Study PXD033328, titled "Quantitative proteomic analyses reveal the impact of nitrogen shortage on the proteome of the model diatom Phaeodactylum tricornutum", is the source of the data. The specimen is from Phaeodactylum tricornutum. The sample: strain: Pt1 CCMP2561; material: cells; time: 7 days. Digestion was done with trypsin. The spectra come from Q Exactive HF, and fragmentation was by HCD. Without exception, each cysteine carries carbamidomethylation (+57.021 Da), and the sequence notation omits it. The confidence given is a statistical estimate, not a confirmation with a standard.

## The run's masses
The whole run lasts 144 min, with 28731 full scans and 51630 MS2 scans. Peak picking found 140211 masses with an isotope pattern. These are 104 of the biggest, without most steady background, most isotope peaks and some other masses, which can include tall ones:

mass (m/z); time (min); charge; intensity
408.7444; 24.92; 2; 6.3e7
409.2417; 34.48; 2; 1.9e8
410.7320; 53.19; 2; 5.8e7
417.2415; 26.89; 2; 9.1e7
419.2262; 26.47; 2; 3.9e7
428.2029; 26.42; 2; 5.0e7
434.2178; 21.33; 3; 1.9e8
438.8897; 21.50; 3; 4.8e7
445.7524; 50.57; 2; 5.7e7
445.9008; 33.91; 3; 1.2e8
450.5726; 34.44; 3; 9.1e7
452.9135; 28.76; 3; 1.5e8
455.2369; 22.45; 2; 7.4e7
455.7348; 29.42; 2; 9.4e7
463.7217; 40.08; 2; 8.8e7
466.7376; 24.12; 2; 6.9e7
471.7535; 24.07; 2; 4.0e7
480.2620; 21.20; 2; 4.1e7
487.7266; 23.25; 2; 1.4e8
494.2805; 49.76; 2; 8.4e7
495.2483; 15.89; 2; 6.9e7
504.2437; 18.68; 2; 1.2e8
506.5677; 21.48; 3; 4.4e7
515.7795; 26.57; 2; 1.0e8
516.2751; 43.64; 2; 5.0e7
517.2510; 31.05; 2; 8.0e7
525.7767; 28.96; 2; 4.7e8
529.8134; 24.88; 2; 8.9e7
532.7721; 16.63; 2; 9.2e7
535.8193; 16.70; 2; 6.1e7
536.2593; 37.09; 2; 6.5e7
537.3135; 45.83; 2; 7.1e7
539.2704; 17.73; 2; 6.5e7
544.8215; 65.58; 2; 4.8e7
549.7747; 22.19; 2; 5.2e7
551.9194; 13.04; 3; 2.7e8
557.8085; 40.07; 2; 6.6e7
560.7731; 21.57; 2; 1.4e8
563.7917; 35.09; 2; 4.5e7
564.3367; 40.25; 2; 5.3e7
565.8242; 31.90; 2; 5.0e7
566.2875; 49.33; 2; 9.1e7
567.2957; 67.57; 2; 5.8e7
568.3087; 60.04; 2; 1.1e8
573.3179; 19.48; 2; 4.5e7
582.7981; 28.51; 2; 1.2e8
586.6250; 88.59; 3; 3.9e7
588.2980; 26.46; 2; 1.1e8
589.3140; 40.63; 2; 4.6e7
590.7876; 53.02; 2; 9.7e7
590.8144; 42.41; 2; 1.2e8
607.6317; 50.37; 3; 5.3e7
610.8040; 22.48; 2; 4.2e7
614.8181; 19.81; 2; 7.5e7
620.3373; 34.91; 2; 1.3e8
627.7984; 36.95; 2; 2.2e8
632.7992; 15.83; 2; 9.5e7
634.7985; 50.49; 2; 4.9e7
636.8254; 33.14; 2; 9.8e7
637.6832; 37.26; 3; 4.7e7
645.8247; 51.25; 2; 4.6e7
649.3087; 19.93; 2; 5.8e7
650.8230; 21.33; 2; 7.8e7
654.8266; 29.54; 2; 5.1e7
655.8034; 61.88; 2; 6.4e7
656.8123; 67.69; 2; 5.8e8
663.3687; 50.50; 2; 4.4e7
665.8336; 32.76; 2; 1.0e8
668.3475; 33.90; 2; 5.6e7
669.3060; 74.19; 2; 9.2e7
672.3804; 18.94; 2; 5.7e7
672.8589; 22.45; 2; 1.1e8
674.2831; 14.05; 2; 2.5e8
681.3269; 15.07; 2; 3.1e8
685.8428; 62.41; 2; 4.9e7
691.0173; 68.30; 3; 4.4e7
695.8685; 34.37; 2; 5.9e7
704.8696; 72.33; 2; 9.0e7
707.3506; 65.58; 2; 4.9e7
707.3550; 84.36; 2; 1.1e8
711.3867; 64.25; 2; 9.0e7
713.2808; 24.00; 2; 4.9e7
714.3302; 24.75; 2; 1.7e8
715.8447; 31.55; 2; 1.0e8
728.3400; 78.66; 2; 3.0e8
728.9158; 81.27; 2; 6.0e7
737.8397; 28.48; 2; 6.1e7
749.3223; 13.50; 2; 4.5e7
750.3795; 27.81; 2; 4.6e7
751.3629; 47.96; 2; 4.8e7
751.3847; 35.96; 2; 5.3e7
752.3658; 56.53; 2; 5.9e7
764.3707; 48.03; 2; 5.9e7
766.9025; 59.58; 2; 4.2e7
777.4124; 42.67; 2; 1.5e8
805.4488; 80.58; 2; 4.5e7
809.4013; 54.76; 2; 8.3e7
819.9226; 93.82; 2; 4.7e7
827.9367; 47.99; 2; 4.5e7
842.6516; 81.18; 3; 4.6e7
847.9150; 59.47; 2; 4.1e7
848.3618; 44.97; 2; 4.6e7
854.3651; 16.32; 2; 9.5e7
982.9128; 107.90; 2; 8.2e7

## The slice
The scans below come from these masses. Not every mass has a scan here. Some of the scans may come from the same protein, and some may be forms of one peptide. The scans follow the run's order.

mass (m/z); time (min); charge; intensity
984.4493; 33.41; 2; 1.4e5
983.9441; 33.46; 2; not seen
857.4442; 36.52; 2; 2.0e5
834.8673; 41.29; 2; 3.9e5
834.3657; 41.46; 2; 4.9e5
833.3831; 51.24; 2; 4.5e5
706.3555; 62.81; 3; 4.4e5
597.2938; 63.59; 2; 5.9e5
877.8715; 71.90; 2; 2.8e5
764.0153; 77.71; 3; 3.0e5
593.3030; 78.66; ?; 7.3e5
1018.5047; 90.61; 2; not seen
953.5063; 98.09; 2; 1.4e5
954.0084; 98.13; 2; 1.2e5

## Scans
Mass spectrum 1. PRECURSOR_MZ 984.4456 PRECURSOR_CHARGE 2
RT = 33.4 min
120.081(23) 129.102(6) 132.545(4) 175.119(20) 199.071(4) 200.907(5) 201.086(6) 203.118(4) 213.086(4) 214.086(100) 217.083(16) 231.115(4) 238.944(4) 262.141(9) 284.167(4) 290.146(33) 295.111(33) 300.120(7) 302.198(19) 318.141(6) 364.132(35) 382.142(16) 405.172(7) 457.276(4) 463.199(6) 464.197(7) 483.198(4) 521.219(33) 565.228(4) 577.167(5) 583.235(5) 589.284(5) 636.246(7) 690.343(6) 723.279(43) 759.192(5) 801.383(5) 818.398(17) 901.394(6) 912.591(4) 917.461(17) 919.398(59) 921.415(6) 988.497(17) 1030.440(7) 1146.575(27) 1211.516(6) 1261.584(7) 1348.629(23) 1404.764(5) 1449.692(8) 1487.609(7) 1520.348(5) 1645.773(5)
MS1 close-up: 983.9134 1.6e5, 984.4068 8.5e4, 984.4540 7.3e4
Interpreted peaks: 290.146 y2, 1146.575 y11, 1348.629 y13, 175.119 y1, 988.497 y9, 818.398 y7, 917.461 y8, 1449.692 y14, 405.172 y3, 1261.584 y12, 690.343 y6, 201.086 b2, 589.284 y5, 801.383 y7-17
Proposed peptide: EASETTSDGTAVQTAIDDR via the M+1 peak
How sure: almost certain
Source protein: Uncharacterized protein (PTTT1_LOCUS49946, A0A8J9X9R7)

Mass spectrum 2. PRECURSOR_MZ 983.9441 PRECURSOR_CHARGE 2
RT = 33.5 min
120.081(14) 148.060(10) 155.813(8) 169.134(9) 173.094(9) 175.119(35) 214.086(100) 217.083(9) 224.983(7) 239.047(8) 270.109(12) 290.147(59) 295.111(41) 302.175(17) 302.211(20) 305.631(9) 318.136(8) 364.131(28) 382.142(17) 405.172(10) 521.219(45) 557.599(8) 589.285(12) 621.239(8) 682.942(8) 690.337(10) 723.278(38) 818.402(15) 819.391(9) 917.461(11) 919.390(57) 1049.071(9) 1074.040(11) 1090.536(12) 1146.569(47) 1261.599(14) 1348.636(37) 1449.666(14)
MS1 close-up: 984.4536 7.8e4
Interpreted peaks: 290.147 y2, 1146.569 y11, 1348.636 y13, 175.119 y1, 818.402 y7, 1261.599 y12, 1449.666 y14, 589.285 y5, 270.109 b3-18, 917.461 y8, 690.337 y6, 405.172 y3, 173.094 a2
Proposed peptide: EASETTSDGTAVQTAIDDR
How sure: almost certain
Source protein: Uncharacterized protein (PTTT1_LOCUS49946, A0A8J9X9R7)
Probable second peptide in the scan: FM(+15.99)SVSSTYEPVSDGSDDK, 2+, precursor 983.91. Ions: 295.111 b2, 382.142 b3, 521.219 y5, 723.278 y7, 919.390 b8

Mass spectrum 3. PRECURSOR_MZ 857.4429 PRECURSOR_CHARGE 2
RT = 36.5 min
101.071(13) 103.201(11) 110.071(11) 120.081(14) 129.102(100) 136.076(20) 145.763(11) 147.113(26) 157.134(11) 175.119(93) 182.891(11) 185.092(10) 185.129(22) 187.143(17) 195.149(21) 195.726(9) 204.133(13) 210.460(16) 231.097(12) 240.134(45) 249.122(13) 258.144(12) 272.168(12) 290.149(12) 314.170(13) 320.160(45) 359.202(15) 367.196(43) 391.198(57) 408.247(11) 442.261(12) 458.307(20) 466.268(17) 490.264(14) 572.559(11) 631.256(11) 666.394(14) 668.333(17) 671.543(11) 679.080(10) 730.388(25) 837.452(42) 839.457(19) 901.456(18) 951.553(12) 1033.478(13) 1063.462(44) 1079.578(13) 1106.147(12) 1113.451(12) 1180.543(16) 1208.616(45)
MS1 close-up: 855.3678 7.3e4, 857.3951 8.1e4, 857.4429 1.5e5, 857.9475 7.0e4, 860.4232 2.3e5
Interpreted peaks: 175.119 y1, 1208.616 y11-64, 837.452 y8-64, 730.388 y6, 185.129 b2, 901.456 y8, 666.394 y6-64, 1079.578 y10-64, 314.170 b3, 442.261 b4, 272.168 y2, 157.134 a2
Proposed peptide: LAEKEELGNPLM(+15.99)TPR
How sure: almost certain
Source protein: Uncharacterized protein (PTTT1_LOCUS49946, A0A8J9X9R7)

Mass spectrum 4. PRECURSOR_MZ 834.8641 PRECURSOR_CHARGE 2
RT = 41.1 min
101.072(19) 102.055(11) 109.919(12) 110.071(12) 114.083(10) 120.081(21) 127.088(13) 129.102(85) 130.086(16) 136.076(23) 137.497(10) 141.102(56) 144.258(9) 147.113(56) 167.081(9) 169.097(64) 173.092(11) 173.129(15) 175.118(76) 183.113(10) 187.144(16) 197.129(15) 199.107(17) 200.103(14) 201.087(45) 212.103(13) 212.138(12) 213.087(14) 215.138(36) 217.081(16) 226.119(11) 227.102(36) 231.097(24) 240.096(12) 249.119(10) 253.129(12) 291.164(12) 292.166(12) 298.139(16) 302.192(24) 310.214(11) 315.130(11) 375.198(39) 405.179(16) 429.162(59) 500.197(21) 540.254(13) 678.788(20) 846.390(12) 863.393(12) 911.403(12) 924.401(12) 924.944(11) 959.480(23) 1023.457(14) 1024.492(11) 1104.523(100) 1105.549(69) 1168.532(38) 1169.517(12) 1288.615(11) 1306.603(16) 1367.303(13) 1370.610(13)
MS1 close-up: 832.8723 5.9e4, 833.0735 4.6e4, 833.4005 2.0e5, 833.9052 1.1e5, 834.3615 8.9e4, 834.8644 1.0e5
Interpreted peaks: 1104.523 y10-64, 175.118 y1, 169.097 b2, 429.162 int PESD, 141.102 a2, 375.198 y3, 1168.532 y10, 120.081 imm F, 500.197 b5, 298.139 b3, 924.401 y8, 102.055 imm E
Proposed peptide: APESDPFTM(+15.99)SVDAER via the M+1 peak
How sure: more likely than not
Source protein: Uncharacterized protein (PTTT1_LOCUS49946, A0A8J9X9R7), if the peptide is right

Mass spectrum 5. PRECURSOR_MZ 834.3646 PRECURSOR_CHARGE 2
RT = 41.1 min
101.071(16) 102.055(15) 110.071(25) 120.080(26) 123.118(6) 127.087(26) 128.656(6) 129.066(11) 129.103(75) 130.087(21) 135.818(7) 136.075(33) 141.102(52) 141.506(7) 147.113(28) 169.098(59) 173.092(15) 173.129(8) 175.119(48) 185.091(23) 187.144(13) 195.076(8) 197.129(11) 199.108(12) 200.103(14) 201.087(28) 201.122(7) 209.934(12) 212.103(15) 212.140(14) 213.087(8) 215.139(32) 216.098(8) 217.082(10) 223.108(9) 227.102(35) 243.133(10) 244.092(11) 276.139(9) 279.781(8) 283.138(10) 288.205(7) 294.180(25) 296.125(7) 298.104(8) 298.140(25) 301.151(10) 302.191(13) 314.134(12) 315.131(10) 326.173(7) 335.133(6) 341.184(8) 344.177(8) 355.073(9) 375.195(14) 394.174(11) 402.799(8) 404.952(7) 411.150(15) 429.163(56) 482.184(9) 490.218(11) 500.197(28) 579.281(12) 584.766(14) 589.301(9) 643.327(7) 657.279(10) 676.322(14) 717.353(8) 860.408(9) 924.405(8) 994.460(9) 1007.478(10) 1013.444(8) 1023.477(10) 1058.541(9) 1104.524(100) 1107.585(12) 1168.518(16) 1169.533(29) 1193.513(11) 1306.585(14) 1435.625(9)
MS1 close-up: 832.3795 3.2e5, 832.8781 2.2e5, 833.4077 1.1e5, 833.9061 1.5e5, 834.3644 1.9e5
Interpreted peaks: 1104.524 y10-64, 169.098 b2, 429.163 int PESD, 141.102 a2, 175.119 y1, 500.197 b5, 120.080 imm F, 298.140 b3, 1168.518 y10, 102.055 imm E, 1306.585 y12-64, 676.322 y6, 375.195 y3, 584.766 y10^2, 314.134 int PES, 490.218 y4, 1007.478 y9-64, 482.184 b5-18, 589.301 y5, 860.408 y8-64, 1435.625 y13-64, 924.405 y8, 296.125 int PES-18
Proposed peptide: APESDPFTM(+15.99)SVDAER
How sure: almost certain
Source protein: Uncharacterized protein (PTTT1_LOCUS49946, A0A8J9X9R7)

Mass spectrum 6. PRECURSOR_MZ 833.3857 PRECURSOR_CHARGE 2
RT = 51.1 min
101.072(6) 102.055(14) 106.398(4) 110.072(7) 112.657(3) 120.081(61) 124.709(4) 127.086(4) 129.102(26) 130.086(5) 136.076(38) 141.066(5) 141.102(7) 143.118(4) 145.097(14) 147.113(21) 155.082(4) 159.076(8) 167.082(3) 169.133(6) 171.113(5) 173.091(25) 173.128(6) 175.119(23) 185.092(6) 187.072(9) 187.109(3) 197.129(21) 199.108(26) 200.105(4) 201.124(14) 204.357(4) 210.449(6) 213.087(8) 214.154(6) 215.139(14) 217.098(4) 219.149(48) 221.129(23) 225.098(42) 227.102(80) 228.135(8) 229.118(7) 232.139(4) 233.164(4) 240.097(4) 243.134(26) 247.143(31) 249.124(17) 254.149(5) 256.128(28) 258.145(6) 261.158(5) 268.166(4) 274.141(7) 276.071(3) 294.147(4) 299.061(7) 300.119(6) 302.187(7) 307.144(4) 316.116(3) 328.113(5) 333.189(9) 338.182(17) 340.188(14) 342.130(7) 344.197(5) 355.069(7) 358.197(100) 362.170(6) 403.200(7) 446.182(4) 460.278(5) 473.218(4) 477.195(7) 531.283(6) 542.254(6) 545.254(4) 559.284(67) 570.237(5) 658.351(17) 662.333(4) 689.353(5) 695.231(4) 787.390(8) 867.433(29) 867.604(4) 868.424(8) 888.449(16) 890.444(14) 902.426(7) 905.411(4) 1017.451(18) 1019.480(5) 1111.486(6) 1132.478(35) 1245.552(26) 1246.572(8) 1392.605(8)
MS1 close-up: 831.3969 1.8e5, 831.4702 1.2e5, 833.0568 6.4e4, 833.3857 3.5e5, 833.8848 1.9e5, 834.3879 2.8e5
Interpreted peaks: 559.284 y5, 120.081 imm F, 1132.478 y10, 256.128 b3-18, 1245.552 y11, 173.091 b2, 175.119 y1, 1017.451 y9, 658.351 y6, 145.097 a2, 102.055 imm E, 333.189 y3, 1392.605 y12, 787.390 y7, 902.426 y8, 274.141 b3, 403.200 b4-18, 542.254 y5-17, 155.082 b2-18, 232.139 y2
Proposed peptide: TATFLDDDEVPETGR
How sure: almost certain
Source protein: Uncharacterized protein (PTTT1_LOCUS49946, A0A8J9X9R7)

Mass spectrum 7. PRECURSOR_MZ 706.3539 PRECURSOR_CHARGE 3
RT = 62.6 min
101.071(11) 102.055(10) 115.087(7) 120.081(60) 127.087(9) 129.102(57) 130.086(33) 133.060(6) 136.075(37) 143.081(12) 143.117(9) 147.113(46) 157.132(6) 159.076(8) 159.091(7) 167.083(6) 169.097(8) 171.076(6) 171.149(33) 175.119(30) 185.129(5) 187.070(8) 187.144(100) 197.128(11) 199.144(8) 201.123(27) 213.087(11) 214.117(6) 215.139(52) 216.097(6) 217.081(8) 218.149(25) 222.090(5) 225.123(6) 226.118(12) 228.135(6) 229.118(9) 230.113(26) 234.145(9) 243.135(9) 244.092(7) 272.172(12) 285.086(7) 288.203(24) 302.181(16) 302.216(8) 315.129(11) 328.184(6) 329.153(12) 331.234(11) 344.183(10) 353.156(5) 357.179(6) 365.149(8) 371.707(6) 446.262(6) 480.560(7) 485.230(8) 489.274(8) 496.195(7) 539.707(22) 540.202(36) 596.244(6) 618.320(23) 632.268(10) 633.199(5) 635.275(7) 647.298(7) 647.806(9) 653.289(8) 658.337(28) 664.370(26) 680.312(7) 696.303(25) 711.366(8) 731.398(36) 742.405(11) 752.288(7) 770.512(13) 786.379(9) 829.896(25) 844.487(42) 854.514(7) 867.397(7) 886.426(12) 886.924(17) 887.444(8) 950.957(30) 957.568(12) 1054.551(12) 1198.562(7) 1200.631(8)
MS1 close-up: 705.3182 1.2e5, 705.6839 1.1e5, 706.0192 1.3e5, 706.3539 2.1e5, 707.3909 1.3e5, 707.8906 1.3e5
Interpreted peaks: 187.144 a2, 215.139 b2, 175.119 y1, 950.957 y16^2, 829.896 y14^2, 886.924 y15^2+i, 272.172 y2, 886.426 y15^2, 742.405 y5, 101.071 imm Q, 197.128 b2-18, 315.129 int ADQ, 344.183 b3, 102.055 imm E, 786.379 y13^2, 1198.562 y10-17, 159.091 imm W, 357.179 int EVQ, 371.707 y5^2
Proposed peptide: TLELSEVQSAEADQWRPR via the M+2 peak
How sure: highly likely
Source protein: Uncharacterized protein (PTTT1_LOCUS49946, A0A8J9X9R7)

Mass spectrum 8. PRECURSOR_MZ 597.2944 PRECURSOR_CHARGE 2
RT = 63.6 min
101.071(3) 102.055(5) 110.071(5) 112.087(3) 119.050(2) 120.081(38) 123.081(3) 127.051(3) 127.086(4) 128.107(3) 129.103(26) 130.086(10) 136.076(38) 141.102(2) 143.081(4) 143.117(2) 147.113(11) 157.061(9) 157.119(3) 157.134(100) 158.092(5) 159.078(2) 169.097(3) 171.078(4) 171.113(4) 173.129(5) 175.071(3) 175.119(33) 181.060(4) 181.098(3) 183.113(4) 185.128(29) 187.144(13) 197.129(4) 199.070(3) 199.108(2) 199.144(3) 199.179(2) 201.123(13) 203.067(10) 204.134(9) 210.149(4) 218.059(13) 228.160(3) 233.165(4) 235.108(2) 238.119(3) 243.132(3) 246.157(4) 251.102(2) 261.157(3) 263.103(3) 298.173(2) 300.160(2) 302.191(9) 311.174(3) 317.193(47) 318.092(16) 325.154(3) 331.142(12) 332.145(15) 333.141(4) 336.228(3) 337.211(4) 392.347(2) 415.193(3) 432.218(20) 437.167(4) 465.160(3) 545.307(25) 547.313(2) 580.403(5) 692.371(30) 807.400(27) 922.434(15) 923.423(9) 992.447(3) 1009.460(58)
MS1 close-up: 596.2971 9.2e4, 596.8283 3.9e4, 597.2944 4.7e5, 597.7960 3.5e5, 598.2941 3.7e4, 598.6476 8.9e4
Interpreted peaks: 157.134 a2, 1009.460 y9, 317.193 y3, 120.081 imm F, 175.119 y1, 692.371 y6, 185.128 b2, 807.400 y7, 545.307 y5, 432.218 y4, 318.092 int SDD, 922.434 y8, 201.123 int LS, 203.067 int SD, 158.092 y1-17, 173.129 int LS-28, 183.113 int LS-18, 246.157 y2, 143.081 int AA, 415.193 y4-17, 992.447 y9-17, 465.160 int SDDF, 263.103 int DF, 112.087 imm R-17, 175.071 int SD-28, 235.108 int DF-28
Proposed peptide: ALSDDFLDAAR
How sure: almost certain
Source protein: Bifunctional lysine-specific demethylase and histidyl-hydroxylase (PHATR_46687, B5Y3G4)

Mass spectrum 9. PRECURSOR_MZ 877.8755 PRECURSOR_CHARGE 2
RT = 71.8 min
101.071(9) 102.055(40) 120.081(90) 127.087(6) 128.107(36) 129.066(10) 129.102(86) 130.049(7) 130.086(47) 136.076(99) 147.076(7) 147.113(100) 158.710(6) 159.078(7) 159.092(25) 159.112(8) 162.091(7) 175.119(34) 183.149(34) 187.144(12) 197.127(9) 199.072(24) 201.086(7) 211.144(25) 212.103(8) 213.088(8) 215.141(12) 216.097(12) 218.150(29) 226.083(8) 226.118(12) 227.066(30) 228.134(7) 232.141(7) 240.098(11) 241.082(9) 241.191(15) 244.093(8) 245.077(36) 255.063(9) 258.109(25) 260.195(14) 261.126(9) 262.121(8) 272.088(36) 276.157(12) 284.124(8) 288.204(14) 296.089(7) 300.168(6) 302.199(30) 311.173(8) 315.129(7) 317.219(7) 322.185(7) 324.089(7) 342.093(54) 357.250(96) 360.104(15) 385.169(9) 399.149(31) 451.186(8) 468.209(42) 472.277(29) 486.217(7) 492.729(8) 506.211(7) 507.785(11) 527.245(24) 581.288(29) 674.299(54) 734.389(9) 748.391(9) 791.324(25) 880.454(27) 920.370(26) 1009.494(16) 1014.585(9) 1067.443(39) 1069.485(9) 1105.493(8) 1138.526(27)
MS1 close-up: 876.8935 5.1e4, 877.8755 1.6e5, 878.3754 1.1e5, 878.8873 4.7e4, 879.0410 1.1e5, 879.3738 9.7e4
Interpreted peaks: 147.113 y1, 357.250 y3, 120.081 imm F, 129.102 y1-18, 342.093 b3-18, 130.086 y1-17, 102.055 a1, 245.077 b2, 227.066 b2-18, 472.277 y4, 880.454 y7, 1009.494 y8, 360.104 b3, 260.195 y2, 101.071 imm Q
Proposed peptide: EDDEQEEFNFDPIK
How sure: almost certain
Source protein: Methionine-dependent methyltransferase (PHATRDRAFT_51541, B7FSW9)

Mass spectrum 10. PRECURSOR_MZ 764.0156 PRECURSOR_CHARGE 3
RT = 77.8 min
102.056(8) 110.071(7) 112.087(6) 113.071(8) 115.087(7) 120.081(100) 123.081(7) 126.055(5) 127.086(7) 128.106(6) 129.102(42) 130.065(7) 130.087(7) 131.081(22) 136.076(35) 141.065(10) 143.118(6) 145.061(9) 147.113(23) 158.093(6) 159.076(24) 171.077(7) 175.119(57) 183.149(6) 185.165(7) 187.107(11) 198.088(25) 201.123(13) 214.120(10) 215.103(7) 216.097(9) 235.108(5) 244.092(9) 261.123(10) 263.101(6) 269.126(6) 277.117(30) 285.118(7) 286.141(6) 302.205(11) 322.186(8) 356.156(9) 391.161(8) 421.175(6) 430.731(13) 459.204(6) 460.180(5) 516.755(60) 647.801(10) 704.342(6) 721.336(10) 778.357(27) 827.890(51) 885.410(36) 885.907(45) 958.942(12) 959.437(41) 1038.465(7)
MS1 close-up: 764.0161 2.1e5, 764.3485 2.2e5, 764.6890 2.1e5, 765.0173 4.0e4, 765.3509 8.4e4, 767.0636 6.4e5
Interpreted peaks: 120.081 imm F, 516.755 y9^2, 175.119 y1, 827.890 y14^2, 885.907 y15^2+i, 885.410 y15^2, 778.357 y13^2, 198.088 b3-18, 159.076 b2, 131.081 a2, 430.731 y7^2, 958.942 y16^2, 187.107 int DV-28, 647.801 y11^2, 721.336 y12^2, 141.065 b2-18, 145.061 int SG, 356.156 b5-18, 216.097 b3, 102.056 imm E, 215.103 int DV, 263.101 int FD, 112.087 imm R-17, 158.093 y1-17, 235.108 int FD-28
Proposed peptide: ASGGTFDVNFFDGDRETGLER
How sure: almost certain
Source protein: Bifunctional lysine-specific demethylase and histidyl-hydroxylase (PHATR_46687, B5Y3G4)

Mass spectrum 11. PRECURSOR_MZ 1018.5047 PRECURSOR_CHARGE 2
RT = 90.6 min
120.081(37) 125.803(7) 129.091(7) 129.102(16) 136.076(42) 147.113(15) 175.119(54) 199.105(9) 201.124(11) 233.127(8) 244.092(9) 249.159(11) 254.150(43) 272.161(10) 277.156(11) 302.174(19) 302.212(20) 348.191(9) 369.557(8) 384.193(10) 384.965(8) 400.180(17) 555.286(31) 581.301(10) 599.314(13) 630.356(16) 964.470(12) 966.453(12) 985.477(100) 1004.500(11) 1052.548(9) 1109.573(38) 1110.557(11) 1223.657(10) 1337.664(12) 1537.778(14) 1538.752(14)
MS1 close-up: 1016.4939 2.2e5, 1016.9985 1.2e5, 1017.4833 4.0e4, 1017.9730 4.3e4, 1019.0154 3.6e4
Interpreted peaks: 175.119 y1, 254.150 int ATV-18, 1109.573 y11, 120.081 imm F, 555.286 y11^2, 400.180 b4, 630.356 y6, 129.102 a2, 1537.778 y15, 966.453 b10-18, 1337.664 y13, 272.161 int ATV, 1052.548 y10
Proposed peptide: VGDQVEADLGGAFFPATVSR
How sure: highly likely
Source protein: Bifunctional lysine-specific demethylase and histidyl-hydroxylase (PHATR_46687, B5Y3G4)

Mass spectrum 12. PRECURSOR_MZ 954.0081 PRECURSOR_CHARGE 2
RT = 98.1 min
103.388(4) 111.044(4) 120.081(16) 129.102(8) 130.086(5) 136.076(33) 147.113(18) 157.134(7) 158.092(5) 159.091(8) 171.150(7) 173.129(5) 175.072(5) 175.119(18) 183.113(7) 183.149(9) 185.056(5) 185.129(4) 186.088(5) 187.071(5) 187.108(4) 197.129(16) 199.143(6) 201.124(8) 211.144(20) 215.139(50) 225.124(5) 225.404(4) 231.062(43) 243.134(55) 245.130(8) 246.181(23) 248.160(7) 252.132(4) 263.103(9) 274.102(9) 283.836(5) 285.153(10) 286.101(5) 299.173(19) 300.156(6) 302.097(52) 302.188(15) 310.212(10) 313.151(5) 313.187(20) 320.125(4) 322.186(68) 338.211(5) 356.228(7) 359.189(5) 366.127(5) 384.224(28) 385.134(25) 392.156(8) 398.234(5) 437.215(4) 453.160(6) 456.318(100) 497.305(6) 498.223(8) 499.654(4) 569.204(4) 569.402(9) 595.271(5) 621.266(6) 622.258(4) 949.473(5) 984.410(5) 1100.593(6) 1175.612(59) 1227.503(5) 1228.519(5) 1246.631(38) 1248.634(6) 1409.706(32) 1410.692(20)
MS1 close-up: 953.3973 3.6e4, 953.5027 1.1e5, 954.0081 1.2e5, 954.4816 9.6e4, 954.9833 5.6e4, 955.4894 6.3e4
Interpreted peaks: 322.186 y2, 1175.612 y10, 1246.631 y11, 136.076 imm Y, 1409.706 y12, 384.224 b4, 313.187 b3, 299.173 int NAL, 175.119 y1, 120.081 imm F, 171.150 a2, 356.228 a4, 199.143 b2, 497.305 b5, 300.156 int ALD, 158.092 y1-17, 437.215 y3
Proposed peptide: VVNALYAPEQLSALDFR via the M+1 peak
How sure: almost certain
Source protein: Uncharacterized protein (PTTT1_LOCUS49946, A0A8J9X9R7)

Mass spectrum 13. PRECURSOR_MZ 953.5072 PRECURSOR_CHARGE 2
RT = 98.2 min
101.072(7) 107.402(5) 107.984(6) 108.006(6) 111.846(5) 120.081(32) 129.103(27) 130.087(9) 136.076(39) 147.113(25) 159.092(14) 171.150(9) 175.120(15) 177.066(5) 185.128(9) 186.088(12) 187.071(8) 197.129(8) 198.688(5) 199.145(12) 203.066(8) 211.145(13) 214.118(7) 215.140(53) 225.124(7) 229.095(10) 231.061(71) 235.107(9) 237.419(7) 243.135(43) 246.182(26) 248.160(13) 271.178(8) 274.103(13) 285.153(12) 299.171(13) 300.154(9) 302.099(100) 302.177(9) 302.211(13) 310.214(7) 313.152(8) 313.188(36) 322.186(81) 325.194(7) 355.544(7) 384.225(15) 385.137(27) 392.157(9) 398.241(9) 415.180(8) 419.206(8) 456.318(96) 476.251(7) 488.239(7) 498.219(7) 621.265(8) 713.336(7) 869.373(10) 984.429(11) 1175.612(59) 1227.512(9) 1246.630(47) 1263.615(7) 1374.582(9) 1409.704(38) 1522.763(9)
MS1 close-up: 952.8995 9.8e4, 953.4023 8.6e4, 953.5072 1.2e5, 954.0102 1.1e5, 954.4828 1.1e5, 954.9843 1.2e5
Interpreted peaks: 322.186 y2, 1175.612 y10, 1246.630 y11, 136.076 imm Y, 1409.704 y12, 313.188 b3, 120.081 imm F, 384.225 b4, 175.120 y1, 299.171 int NAL, 199.145 b2, 171.150 a2, 1522.763 y13, 398.241 int VNAL, 300.154 int ALD, 419.206 y3-18, 101.072 imm Q
Proposed peptide: VVNALYAPEQLSALDFR
How sure: almost certain
Source protein: Uncharacterized protein (PTTT1_LOCUS49946, A0A8J9X9R7)

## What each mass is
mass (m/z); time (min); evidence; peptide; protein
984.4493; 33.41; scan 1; EASETTSDGTAVQTAIDDR via the M+1 peak; Uncharacterized protein (A0A8J9X9R7)
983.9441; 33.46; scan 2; EASETTSDGTAVQTAIDDR; Uncharacterized protein (A0A8J9X9R7)
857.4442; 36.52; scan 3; LAEKEELGNPLM(+15.99)TPR; Uncharacterized protein (A0A8J9X9R7)
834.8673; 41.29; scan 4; APESDPFTM(+15.99)SVDAER via the M+1 peak (uncertain); Uncharacterized protein (A0A8J9X9R7), if the peptide is right
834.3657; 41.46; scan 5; APESDPFTM(+15.99)SVDAER; Uncharacterized protein (A0A8J9X9R7)
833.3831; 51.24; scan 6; TATFLDDDEVPETGR; Uncharacterized protein (A0A8J9X9R7)
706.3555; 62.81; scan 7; TLELSEVQSAEADQWRPR via the M+2 peak; Uncharacterized protein (A0A8J9X9R7)
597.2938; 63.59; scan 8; ALSDDFLDAAR; Bifunctional lysine-specific demethylase and histidyl-hydroxylase (B5Y3G4)
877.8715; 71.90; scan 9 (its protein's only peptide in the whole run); EDDEQEEFNFDPIK; Methionine-dependent methyltransferase (B7FSW9) (rests on one peptide)
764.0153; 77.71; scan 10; ASGGTFDVNFFDGDRETGLER; Bifunctional lysine-specific demethylase and histidyl-hydroxylase (B5Y3G4)
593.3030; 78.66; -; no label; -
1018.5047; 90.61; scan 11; VGDQVEADLGGAFFPATVSR; Bifunctional lysine-specific demethylase and histidyl-hydroxylase (B5Y3G4)
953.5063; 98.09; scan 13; VVNALYAPEQLSALDFR; Uncharacterized protein (A0A8J9X9R7)
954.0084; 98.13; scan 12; VVNALYAPEQLSALDFR via the M+1 peak; Uncharacterized protein (A0A8J9X9R7)

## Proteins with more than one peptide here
- Scans 1, 2, 3, 5, 6, 7, 12 and 13: 6 peptides of Uncharacterized protein (PTTT1_LOCUS49946, A0A8J9X9R7). These scans cover residues 179-193, 222-236, 243-257, 259-277, 279-295 and 487-504 of its 512 residues. Scan 4 may belong here too.
- Scans 8, 10 and 11: 3 peptides of Bifunctional lysine-specific demethylase and histidyl-hydroxylase (PHATR_46687, B5Y3G4). These scans cover residues 151-161 and 550-590 of its 626 residues.